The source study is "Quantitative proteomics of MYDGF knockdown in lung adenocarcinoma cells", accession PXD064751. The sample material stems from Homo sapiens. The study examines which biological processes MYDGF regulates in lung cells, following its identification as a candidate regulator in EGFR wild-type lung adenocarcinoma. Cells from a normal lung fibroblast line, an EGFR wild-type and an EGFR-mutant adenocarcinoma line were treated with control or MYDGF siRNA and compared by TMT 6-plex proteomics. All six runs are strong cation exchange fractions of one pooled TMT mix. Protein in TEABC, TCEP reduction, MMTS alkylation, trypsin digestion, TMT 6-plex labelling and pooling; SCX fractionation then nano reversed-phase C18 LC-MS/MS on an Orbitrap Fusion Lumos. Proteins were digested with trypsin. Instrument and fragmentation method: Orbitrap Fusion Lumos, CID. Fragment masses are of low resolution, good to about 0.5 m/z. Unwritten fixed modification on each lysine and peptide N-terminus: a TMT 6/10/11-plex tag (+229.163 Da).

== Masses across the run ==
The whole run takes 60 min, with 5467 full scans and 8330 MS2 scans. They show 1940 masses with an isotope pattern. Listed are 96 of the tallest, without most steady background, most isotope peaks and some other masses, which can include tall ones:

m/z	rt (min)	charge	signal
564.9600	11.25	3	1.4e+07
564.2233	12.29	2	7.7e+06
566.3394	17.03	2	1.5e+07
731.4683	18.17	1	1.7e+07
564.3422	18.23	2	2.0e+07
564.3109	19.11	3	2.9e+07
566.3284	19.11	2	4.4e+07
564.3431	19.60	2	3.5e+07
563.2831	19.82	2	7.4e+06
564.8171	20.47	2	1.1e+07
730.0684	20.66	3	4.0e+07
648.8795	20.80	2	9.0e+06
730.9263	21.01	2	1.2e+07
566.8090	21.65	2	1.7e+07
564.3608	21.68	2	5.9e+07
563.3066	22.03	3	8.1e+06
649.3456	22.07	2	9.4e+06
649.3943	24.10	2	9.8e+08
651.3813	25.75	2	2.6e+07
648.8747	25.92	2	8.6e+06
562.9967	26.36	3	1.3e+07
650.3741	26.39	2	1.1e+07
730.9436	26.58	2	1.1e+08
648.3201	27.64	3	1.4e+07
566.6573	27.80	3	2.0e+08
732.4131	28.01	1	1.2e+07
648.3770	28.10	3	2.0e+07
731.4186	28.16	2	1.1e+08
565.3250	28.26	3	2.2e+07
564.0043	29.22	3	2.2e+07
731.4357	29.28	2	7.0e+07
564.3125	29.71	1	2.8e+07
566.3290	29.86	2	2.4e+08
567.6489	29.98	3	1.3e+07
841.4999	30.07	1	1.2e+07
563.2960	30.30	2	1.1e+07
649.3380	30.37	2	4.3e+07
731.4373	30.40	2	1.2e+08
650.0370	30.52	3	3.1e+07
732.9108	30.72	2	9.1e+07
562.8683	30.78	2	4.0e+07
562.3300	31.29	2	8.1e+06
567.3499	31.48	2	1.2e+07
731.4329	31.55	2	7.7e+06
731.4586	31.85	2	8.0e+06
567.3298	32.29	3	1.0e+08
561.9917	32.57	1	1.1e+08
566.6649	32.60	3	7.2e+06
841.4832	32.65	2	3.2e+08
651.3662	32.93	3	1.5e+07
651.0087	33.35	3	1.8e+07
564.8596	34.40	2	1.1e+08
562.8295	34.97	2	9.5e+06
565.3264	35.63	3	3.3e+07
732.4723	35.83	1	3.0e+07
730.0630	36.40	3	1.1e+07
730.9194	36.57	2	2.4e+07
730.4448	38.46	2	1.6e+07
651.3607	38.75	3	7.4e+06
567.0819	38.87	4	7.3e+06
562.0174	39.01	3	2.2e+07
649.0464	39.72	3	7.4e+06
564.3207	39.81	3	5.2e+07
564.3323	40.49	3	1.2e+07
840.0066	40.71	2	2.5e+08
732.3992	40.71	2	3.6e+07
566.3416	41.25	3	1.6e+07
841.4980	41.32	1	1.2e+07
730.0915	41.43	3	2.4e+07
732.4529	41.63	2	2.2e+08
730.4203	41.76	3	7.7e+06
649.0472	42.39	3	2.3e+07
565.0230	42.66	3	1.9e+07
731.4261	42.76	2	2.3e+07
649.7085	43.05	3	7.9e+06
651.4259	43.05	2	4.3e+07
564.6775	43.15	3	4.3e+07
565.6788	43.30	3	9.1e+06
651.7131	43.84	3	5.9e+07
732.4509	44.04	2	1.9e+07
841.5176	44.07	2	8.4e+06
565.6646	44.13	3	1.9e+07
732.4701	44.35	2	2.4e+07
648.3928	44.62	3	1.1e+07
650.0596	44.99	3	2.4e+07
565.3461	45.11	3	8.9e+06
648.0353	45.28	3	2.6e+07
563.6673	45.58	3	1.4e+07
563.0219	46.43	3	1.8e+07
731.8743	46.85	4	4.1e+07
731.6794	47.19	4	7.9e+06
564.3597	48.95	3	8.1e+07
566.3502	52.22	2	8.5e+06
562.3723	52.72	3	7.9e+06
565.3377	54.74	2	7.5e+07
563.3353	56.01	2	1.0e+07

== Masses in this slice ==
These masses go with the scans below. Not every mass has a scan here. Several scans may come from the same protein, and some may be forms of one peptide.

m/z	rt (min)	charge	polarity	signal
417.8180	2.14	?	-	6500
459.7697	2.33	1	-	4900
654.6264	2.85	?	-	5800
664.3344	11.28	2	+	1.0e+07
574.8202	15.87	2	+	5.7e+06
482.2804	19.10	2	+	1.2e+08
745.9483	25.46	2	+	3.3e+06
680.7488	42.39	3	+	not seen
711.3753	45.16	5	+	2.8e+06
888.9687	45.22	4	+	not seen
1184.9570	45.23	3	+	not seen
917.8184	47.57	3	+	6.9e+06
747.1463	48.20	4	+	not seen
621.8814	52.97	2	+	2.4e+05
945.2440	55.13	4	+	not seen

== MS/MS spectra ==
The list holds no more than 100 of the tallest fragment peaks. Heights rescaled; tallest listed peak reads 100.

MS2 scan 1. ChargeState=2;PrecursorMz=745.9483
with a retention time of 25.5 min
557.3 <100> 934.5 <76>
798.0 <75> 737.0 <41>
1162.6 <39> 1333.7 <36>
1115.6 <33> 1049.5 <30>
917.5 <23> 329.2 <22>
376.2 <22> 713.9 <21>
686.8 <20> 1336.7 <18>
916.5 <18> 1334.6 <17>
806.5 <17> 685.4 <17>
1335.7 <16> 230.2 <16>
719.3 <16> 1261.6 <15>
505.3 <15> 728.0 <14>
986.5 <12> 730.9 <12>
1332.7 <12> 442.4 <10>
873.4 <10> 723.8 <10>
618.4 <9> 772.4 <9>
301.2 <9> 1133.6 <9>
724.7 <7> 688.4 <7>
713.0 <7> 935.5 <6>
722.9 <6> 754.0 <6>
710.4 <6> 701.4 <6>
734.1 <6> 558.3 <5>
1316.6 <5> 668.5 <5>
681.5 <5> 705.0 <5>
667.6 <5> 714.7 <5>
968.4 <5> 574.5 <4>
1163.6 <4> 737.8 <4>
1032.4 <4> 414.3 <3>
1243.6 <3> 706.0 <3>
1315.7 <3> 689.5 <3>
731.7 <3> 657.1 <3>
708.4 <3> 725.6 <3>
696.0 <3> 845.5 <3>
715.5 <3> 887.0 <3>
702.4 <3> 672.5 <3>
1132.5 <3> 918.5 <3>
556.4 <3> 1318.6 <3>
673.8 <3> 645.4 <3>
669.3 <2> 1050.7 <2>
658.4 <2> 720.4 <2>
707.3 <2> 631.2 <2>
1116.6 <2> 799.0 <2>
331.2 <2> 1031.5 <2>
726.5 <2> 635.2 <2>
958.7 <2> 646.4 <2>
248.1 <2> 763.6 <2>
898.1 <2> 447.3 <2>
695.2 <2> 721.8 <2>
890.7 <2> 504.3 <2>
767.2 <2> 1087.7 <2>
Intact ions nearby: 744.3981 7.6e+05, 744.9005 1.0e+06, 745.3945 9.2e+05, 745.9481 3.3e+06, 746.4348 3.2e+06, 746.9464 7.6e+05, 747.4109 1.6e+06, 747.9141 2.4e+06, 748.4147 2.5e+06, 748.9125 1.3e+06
Annotated peaks:
a1: 301.2
b1: 329.2
y1: 376.2
a2: 414.3
b2: 442.4
y2: 505.3
b3: 557.3
b3 iso1: 558.3
y3: 618.4
b4: 685.4
y4-H2O: 701.4
y4: 719.3
y4 iso1: 720.4
precursor-H2O 2+: 737.0
b5: 772.4
y5: 806.5
a6: 845.5
b6: 873.4
y6-H2O: 916.5
y6-NH3: 917.5
y6-NH3 iso1: 918.5
y6: 934.5
y6 iso1: 935.5
b7: 986.5
y7-H2O: 1031.5
y7: 1049.5
y7 iso1: 1050.7
b8: 1115.6
b8 iso1: 1116.6
y8: 1162.6
y8 iso1: 1163.6
Top hit: VIDQSTLEK [0.99]

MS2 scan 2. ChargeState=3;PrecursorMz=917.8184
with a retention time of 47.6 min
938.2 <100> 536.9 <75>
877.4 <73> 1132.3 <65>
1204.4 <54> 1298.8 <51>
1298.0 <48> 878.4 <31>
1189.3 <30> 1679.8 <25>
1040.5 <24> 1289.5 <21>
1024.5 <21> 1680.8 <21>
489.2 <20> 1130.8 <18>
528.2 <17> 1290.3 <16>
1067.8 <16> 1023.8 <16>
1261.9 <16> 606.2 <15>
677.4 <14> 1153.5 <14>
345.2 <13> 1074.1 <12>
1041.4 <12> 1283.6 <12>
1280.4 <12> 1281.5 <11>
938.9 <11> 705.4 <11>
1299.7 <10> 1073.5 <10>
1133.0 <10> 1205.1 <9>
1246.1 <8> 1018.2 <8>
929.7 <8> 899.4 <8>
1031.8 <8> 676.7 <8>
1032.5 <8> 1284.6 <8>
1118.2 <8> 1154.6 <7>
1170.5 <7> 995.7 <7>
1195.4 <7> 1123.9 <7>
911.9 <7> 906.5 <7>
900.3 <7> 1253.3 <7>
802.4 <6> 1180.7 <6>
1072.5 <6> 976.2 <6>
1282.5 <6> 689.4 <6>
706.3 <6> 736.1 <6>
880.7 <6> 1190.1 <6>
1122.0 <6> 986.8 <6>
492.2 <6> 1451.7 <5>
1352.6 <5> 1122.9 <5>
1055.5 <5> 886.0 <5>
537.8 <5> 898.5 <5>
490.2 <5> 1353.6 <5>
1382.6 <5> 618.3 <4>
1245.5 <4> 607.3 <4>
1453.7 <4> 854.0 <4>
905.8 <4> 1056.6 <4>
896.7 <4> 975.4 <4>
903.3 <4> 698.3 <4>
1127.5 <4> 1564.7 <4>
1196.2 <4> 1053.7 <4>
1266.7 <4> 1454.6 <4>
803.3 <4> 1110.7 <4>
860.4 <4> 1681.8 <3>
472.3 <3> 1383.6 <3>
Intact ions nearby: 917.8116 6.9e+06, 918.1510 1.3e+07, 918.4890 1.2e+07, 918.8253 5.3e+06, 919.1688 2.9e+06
Annotated peaks:
b1: 345.2
y4: 489.2
y4 iso1: 490.2
b2: 492.2
y9 2+: 536.9
b3: 606.2
b3 iso1: 607.3
y5: 618.3
y6: 689.4
b4: 705.4
b4 iso1: 706.3
y13 2+: 736.1
y7: 802.4
y7 iso1: 803.3
b6-NH3: 860.4
b6: 877.4
b6 iso1: 878.4
y8-H2O: 898.5
y8-NH3: 899.4
y16 2+: 938.2
b15 2+: 975.4
y17 2+: 995.7
y18 2+: 1024.5
b7: 1040.5
b7 iso1: 1041.4
y9-NH3: 1055.5
y9-NH3 iso1: 1056.6
b17 2+: 1067.8
y9: 1072.5
y19 2+: 1073.5
y20 2+: 1130.8
b18 2+: 1132.3
b8: 1153.5
b8 iso1: 1154.6
y10-NH3: 1170.5
b19 2+: 1189.3
y21 2+: 1204.4
b20 2+: 1246.1
b21-H2O 2+: 1280.4
b21 2+: 1289.5
b10: 1352.6
b10 iso1: 1353.6
b11: 1451.7
y13-NH3: 1453.7
y13-NH3 iso1: 1454.6
b13: 1679.8
b13 iso1: 1680.8
Top hit: DFNVGDYIQAVLDRNLAENISR [0.99]

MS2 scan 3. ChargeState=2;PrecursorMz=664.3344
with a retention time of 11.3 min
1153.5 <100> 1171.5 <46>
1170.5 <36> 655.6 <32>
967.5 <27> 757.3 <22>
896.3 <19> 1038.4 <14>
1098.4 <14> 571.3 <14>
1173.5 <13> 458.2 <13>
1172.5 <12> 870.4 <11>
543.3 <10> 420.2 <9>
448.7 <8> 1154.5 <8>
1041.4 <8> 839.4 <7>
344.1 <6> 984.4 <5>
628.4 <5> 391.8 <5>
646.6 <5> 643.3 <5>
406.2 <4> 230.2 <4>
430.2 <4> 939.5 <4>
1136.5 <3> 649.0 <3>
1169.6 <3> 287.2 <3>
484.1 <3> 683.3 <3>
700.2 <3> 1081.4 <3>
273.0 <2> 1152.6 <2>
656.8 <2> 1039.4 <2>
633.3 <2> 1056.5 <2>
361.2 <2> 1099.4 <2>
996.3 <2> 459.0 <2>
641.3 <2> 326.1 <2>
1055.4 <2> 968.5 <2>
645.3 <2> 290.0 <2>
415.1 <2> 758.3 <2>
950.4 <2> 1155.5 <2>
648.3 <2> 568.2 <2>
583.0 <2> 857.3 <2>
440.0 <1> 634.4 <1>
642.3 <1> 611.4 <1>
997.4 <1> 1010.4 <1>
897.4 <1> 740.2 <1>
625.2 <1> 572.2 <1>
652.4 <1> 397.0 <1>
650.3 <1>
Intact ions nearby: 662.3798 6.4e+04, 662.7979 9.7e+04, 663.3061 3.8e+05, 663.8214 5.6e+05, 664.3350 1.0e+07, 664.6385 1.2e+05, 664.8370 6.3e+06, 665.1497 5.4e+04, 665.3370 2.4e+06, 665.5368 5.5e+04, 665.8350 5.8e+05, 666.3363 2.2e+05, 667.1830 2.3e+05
Annotated peaks:
y2-NH3: 273.0
b1: 287.2
a3: 430.2
b3: 458.2
b3 iso1: 459.0
a4: 543.3
b4: 571.3
b4 iso1: 572.2
b5: 628.4
precursor-H2O 2+: 655.6
y8-NH3: 683.3
y8: 700.2
y9: 757.3
y9 iso1: 758.3
b8: 839.4
y10: 870.4
b9: 896.3
b9 iso1: 897.4
a10: 939.5
b10: 967.5
b10 iso1: 968.5
y11: 984.4
b11: 1038.4
b11 iso1: 1039.4
y12: 1041.4
b12-NH3: 1136.5
b12: 1153.5
b12 iso1: 1154.5
Top hit: GGNIGD(-h2o)GGGAADR [0.75]

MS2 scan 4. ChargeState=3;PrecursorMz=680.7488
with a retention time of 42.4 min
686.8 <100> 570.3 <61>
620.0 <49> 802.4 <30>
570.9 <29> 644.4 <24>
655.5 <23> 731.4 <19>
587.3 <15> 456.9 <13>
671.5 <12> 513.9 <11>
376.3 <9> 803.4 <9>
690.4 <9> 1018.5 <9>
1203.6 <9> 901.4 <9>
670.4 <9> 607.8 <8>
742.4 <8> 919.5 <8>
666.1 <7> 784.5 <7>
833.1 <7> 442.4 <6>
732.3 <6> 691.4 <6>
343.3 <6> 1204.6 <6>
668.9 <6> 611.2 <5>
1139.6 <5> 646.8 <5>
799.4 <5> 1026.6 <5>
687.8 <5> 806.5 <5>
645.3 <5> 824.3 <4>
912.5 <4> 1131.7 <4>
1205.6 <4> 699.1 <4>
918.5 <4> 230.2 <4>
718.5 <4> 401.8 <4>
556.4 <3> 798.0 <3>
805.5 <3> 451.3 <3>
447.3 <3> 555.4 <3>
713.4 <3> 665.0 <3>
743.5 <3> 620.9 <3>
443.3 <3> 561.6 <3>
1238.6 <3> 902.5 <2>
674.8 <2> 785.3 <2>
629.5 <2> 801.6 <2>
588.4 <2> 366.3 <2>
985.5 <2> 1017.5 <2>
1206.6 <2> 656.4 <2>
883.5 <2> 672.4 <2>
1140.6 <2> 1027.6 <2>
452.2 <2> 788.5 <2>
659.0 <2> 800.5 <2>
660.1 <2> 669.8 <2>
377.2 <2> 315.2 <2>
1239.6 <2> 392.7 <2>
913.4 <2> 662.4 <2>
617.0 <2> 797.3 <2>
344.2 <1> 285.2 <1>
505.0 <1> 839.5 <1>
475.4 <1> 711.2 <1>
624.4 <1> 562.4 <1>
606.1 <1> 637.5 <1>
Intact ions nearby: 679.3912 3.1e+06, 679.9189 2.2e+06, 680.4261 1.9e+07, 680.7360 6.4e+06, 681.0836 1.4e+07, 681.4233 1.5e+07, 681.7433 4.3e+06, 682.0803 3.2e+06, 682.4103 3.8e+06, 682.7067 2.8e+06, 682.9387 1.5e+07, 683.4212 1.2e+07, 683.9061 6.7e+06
Annotated peaks:
y1: 376.3
y1 iso1: 377.2
y2: 447.3
y8 2+: 451.3
b7 2+: 456.9
b8 2+: 513.9
b9 2+: 570.3
y4: 587.3
y4 iso1: 588.4
b10 2+: 620.0
b4: 629.5
y5: 644.4
y5 iso1: 645.3
b11 2+: 655.5
y6-H2O: 713.4
y6: 731.4
y6 iso1: 732.3
b5: 742.4
b5 iso1: 743.5
b6: 799.4
b6 iso1: 800.5
y7: 802.4
y7 iso1: 803.4
b16 2+: 833.1
y8: 901.4
y8 iso1: 902.5
b7: 912.5
b7 iso1: 913.4
b8: 1026.6
b8 iso1: 1027.6
b9: 1139.6
b9 iso1: 1140.6
Top hit: NLTALGLNLVASGGT(-h2o)AK [0.60]; NLTALGLNLVAS(-h2o)GGTAK [0.30]

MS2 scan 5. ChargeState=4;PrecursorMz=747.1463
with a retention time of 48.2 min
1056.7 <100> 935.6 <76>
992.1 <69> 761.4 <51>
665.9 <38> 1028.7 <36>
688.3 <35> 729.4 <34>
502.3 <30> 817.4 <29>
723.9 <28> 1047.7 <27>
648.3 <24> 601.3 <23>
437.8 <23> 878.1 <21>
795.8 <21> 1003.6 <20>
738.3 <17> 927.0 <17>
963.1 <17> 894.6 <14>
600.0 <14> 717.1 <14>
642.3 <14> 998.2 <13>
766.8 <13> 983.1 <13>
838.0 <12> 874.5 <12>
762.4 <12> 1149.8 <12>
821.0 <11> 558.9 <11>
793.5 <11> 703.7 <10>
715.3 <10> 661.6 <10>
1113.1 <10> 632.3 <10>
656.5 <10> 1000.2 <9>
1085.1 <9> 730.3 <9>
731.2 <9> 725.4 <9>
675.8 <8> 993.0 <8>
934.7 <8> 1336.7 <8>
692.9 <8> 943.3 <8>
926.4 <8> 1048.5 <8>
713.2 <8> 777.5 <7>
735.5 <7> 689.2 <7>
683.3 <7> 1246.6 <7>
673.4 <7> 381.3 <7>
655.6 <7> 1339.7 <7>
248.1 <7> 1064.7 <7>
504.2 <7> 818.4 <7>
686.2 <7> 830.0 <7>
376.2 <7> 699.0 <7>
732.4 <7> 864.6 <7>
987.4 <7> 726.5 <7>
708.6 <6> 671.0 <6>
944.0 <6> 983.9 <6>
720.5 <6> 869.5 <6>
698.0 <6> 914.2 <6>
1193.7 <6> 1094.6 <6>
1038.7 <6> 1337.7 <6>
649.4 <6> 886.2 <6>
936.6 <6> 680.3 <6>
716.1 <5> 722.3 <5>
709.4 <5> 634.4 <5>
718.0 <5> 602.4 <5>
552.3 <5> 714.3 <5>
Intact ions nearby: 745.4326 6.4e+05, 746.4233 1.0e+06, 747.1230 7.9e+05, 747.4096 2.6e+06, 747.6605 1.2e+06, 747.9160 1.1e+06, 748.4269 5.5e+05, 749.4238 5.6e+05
Annotated peaks:
y4: 504.2
y10 2+: 600.0
y5: 601.3
y5 iso1: 602.4
b4: 648.3
b4 iso1: 649.4
y11 2+: 656.5
y6: 688.3
y6 iso1: 689.2
b5: 761.4
b5 iso1: 762.4
y13 2+: 777.5
y7: 817.4
y7 iso1: 818.4
y14 2+: 821.0
b13 2+: 838.0
b6: 874.5
y15 2+: 878.1
b14 2+: 894.6
y16 2+: 935.6
b15 2+: 963.1
y17-H2O 2+: 983.1
y17 2+: 992.1
b7: 1003.6
b16 2+: 1028.7
y18-H2O 2+: 1047.7
y18 2+: 1056.7
b17 2+: 1085.1
y19 2+: 1113.1
b18 2+: 1149.8
Top hit: ITGM(ox)LLEIDNSELLHMLESPESLR [0.99]

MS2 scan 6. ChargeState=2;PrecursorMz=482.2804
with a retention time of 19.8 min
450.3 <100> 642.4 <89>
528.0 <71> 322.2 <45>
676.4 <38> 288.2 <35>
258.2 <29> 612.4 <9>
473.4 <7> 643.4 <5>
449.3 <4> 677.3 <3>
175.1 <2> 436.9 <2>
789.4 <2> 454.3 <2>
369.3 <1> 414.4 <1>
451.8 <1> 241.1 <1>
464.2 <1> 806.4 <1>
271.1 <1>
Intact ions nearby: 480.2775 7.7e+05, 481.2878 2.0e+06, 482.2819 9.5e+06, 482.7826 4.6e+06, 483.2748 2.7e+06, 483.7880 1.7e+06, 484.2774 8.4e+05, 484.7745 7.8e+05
Annotated peaks: no ion series assigned
Top hit: no reliable match

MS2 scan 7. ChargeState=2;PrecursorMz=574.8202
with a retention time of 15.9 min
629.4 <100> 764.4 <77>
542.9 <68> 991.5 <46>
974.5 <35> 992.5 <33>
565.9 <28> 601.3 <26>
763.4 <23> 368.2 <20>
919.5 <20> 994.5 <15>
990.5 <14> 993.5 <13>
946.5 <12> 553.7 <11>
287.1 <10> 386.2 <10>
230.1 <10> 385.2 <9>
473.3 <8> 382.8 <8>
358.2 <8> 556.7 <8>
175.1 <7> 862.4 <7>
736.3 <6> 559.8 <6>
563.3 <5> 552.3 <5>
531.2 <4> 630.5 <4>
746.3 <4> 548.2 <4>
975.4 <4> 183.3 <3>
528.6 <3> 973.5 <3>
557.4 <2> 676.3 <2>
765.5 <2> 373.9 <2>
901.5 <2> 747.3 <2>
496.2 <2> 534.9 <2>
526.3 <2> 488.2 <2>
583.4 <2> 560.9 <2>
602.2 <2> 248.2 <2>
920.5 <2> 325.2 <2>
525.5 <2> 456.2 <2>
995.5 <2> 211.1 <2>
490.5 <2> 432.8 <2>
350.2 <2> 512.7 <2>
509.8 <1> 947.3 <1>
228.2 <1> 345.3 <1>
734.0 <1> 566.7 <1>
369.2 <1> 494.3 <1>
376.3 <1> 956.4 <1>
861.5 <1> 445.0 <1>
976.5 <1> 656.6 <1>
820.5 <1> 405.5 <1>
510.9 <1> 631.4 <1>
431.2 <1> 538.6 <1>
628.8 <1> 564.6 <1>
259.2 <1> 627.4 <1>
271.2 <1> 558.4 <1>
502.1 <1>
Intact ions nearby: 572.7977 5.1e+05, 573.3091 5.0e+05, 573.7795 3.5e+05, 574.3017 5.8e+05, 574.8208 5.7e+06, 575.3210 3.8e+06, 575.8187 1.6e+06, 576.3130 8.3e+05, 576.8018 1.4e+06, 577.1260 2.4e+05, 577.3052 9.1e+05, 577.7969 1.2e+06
Annotated peaks:
y1: 175.1
b1: 287.1
a2: 358.2
b2-H2O or y3-NH3: 368.2
y3: 385.2
b2: 386.2
b3: 473.3
y4-NH3: 531.2
y4: 548.2
precursor-H2O 2+: 565.9
b4: 601.3
b4 iso1: 602.2
y5: 676.3
a5: 736.3
y6: 763.4
b5: 764.4
b5 iso1: 765.5
y7: 862.4
a7: 946.5
b7: 974.5
b7 iso1: 975.4
Top hit: GVSQM(diox)PLR [0.90]

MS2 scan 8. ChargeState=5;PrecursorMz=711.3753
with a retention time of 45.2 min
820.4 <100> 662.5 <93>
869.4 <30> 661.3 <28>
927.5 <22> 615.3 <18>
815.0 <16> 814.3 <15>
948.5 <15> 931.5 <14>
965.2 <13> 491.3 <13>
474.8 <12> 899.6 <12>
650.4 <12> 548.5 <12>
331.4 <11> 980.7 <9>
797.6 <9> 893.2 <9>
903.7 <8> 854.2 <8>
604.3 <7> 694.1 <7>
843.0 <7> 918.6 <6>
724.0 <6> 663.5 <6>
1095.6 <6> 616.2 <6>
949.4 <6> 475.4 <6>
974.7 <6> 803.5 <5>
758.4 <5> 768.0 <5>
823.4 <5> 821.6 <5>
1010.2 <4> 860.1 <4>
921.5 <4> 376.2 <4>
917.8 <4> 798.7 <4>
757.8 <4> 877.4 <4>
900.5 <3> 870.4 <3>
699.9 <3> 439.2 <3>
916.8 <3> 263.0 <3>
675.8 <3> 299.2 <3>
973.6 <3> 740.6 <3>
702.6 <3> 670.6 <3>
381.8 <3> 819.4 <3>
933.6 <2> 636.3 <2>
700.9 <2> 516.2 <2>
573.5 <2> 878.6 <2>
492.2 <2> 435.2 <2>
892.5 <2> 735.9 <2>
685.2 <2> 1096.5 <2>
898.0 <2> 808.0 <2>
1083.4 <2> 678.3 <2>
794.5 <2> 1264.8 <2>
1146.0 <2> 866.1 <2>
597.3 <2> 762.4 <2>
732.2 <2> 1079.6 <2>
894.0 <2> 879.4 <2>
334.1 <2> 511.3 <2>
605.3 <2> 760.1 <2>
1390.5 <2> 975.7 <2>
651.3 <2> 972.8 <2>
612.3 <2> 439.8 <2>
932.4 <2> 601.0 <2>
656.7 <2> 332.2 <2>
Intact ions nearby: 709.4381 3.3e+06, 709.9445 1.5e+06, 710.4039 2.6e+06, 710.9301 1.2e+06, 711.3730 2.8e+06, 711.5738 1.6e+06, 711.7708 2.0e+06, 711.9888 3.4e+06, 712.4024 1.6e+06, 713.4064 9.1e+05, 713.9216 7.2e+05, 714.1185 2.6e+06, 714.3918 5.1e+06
Annotated peaks:
y5 2+: 331.4
y3: 435.2
b8 2+: 474.8
b4: 516.2
b9 2+: 548.5
b5: 615.3
b5 iso1: 616.2
y17 3+: 650.4
y5: 661.3
y14 2+: 797.6
y22-H2O 3+: 814.3
y22 3+: 820.4
y15 2+: 854.2
y23 3+: 869.4
b7: 877.4
y24 3+: 893.2
y25 3+ or b8-NH3: 931.5
b8: 948.5
b8 iso1: 949.4
b17 2+: 980.7
y18 2+: 1010.2
b9: 1095.6
b9 iso1: 1096.5
Top hit: GAGTVFDAFPDQVAIQLNDTHPALAIPELM(ox)R [0.98]

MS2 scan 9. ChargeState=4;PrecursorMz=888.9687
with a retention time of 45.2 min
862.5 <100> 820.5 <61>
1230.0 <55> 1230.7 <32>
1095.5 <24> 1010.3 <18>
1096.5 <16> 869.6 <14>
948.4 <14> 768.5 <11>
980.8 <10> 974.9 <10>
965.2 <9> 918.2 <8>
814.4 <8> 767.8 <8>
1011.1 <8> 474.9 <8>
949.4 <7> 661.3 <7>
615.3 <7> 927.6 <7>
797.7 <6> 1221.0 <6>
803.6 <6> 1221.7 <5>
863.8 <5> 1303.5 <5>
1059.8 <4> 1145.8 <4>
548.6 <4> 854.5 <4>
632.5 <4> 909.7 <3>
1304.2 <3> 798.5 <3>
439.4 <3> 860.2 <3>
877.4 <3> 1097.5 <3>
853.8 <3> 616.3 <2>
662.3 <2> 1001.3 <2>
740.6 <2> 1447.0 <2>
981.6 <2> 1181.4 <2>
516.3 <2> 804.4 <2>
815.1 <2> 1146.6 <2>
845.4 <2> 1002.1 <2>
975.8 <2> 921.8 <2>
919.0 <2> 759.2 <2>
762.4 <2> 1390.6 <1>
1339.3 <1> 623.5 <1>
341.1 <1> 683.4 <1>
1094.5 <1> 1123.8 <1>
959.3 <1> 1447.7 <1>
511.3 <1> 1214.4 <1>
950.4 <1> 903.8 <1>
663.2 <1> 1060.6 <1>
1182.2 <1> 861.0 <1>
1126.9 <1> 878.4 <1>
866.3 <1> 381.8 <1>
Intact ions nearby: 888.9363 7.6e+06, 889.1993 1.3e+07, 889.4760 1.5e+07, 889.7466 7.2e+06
The same neutral mass as scan 8, in a different charge state and at about the same time. The peaks in common include scan 8's b8, b9, b17 2+, y5, y15 2+, y18 2+, y22 3+ and y23 3+.
Annotated peaks:
b5: 615.3
b5 iso1: 616.3
y11 2+: 632.5
y5: 661.3
y5 iso1: 662.3
y13 2+: 740.6
y22 3+: 820.5
y15 2+: 853.8
y23 3+: 869.6
b7: 877.4
b7 iso1: 878.4
y16 2+: 918.2
b8: 948.4
b8 iso1: 949.4
y17 2+: 974.9
b17 2+: 980.8
y18 2+: 1010.3
b9: 1095.5
b9 iso1: 1096.5
b20 2+: 1145.8
y22 2+: 1230.0
b26 2+: 1447.0
Top hit: GAGTVFDAFPDQVAIQLNDTHPALAIPELM(ox)R [0.99]

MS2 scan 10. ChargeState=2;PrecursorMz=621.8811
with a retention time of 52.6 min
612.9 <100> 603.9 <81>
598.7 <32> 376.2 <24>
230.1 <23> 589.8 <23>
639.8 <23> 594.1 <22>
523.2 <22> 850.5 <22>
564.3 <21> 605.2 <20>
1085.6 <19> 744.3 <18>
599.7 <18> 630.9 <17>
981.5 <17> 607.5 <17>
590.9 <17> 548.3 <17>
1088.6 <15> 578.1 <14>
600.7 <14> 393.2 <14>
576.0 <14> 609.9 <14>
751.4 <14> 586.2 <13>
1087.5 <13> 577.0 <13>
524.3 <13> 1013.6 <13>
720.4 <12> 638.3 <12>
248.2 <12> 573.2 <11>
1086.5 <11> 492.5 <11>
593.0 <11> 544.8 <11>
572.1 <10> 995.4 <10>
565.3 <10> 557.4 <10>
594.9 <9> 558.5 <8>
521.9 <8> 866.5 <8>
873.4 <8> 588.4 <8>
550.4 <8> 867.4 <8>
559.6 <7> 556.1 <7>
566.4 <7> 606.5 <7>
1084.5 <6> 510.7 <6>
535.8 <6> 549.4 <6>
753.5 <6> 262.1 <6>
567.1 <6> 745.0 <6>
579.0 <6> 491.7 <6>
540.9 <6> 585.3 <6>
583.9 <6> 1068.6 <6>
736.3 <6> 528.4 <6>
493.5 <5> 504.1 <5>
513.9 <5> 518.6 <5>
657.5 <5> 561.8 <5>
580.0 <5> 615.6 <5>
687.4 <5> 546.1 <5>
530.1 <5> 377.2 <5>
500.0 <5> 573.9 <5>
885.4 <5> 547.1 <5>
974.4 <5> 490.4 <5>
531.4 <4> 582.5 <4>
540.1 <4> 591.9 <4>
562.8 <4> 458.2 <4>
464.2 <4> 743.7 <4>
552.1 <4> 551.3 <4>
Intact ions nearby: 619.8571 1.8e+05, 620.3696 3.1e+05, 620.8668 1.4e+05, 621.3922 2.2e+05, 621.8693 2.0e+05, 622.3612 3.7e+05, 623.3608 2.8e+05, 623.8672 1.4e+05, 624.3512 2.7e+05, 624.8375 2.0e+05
Annotated peaks: no ion series assigned
Top hit: none found

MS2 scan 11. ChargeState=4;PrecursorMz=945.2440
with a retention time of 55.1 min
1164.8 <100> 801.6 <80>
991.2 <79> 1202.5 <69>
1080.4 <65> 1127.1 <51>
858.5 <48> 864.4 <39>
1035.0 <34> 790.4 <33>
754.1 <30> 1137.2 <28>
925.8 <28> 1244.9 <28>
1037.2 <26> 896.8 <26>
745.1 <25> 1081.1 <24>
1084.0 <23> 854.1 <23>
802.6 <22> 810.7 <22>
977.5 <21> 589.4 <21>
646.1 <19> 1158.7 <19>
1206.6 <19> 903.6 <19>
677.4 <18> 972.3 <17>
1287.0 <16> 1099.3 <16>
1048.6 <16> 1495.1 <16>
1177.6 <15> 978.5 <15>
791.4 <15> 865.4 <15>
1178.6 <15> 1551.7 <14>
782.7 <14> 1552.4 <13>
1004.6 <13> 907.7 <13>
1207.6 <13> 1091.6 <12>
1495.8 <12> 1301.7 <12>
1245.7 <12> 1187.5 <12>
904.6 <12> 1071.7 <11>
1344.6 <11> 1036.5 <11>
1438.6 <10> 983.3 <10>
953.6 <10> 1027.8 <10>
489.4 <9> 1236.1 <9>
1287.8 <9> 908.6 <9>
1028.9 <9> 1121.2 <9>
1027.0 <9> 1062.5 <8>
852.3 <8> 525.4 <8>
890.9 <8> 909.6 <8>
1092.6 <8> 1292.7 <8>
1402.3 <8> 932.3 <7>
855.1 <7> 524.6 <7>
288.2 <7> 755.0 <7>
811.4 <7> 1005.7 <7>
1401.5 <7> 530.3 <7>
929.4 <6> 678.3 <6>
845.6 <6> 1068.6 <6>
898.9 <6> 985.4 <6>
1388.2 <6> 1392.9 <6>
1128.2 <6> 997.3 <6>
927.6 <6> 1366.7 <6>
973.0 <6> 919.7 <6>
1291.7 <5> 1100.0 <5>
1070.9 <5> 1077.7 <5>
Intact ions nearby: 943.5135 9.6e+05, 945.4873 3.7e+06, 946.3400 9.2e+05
Annotated peaks:
y2: 288.2
y4: 530.3
y5: 677.4
y5 iso1: 678.3
y11 2+: 782.7
y6: 790.4
y6 iso1: 791.4
b14 2+: 854.1
b6: 864.4
b6 iso1: 865.4
y7: 903.6
y7 iso1: 904.6
y13 2+: 907.7
y14 2+ or y23 3+: 972.3
b7: 977.5
b7 iso1: 978.5
b16 2+: 983.3
y8: 1004.6
y8 iso1: 1005.7
b17 2+: 1027.0
y15 2+: 1036.5
b8: 1048.6
y16 2+: 1080.4
y9: 1091.6
y9 iso1: 1092.6
b9: 1177.6
y18 2+: 1187.5
y10: 1206.6
y10 iso1: 1207.6
y19 2+: 1244.9
b19 2+: 1287.0
b20 2+: 1344.6
y22 2+: 1401.5
b22 2+: 1438.6
b23 2+: 1495.1
b24 2+: 1551.7
Top hit: TAFDEAIAELDTLSEESYKDSTLIM(ox)Q(deam)LLR [0.95]

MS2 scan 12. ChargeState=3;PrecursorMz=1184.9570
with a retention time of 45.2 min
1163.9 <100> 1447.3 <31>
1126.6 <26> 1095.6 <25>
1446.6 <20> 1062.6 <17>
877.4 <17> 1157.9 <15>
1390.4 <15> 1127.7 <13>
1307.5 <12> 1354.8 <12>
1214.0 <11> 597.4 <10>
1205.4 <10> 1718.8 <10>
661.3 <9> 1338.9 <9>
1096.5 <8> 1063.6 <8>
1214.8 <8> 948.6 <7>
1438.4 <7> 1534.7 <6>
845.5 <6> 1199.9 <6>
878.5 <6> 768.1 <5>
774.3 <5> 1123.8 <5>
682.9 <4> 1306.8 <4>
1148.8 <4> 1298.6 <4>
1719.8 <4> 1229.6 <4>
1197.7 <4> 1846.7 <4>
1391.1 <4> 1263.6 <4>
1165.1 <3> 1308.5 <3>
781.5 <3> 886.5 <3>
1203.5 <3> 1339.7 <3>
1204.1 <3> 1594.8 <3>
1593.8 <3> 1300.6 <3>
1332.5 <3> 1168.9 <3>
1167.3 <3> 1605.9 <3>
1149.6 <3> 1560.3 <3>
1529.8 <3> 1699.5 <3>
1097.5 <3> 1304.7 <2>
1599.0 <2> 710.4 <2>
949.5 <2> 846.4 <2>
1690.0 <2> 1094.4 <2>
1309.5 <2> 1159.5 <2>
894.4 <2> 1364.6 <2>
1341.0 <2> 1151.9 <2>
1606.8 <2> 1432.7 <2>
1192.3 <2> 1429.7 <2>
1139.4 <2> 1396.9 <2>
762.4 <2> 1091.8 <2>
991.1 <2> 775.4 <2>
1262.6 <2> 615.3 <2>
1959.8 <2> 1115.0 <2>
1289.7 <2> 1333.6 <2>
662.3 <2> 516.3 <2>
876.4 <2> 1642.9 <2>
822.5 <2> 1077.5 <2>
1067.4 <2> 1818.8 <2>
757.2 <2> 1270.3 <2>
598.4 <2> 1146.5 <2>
Same neutral mass as scan 9, at another charge and at about the same time. Recurring here: that scan's b5, b7, b8, b9, b26 2+, y5 and y22 2+.
Annotated peaks:
b4: 516.3
b5-H2O: 597.4
b5-H2O iso1: 598.4
b5: 615.3
y5: 661.3
y5 iso1: 662.3
y12 2+: 682.9
b6: 762.4
y6: 774.3
y6 iso1: 775.4
y7: 845.5
y7 iso1: 846.4
b7: 877.4
b7 iso1: 878.5
b8: 948.6
b8 iso1: 949.5
b9: 1095.6
b9 iso1: 1096.5
y10: 1126.6
y10 iso1: 1127.7
b21-H2O 2+ or b21-NH3 2+: 1205.4
b21 2+: 1214.0
y22 2+: 1229.6
y11: 1263.6
b11: 1307.5
b11 iso1: 1308.5
y24 2+: 1338.9
b24 2+: 1354.8
b25 2+: 1390.4
b26 2+: 1446.6
b13: 1534.7
y14: 1593.8
y14 iso1: 1594.8
b14: 1605.9
b14 iso1: 1606.8
b30 2+: 1690.0
b15: 1718.8
b15 iso1: 1719.8
Top hit: GAGTVFDAFPDQVAIQLNDTHPALAIPELM(ox)R [0.99]

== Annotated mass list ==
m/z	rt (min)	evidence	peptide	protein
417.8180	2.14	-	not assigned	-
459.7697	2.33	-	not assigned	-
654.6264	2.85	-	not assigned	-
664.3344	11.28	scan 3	GGNIGD(-h2o)GGGAADR (uncertain)	VCP, if the peptide is right
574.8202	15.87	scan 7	GVSQM(diox)PLR	ATIC
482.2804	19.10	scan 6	not assigned	-
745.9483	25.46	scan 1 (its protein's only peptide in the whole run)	VIDQSTLEK	UBOX5 (rests on one peptide)
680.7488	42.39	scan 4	NLTALGLNLVASGGT(-h2o)AK (site uncertain)	ATIC
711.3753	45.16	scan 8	GAGTVFDAFPDQVAIQLNDTHPALAIPELM(ox)R	PYGL
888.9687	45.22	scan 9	GAGTVFDAFPDQVAIQLNDTHPALAIPELM(ox)R	PYGL
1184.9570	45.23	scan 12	GAGTVFDAFPDQVAIQLNDTHPALAIPELM(ox)R	PYGL
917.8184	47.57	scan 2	DFNVGDYIQAVLDRNLAENISR	PYGL
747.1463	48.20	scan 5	ITGM(ox)LLEIDNSELLHMLESPESLR	PABPC1 (or a close relative)
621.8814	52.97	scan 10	not assigned	-
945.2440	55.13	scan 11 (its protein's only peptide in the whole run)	TAFDEAIAELDTLSEESYKDSTLIM(ox)Q(deam)LLR	YWHAZ (rests on one peptide)

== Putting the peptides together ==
- Scans 2, 8, 9 and 12: 2 peptides of Glycogen phosphorylase, liver form (PYGL, P06737). These scans cover residues 257-278 and 322-352 of its 847 residues.
- Scans 4 and 7: 2 peptides of Bifunctional purine biosynthesis protein ATIC (ATIC, P31939). These scans cover residues 23-39 and 200-207 of its 592 residues.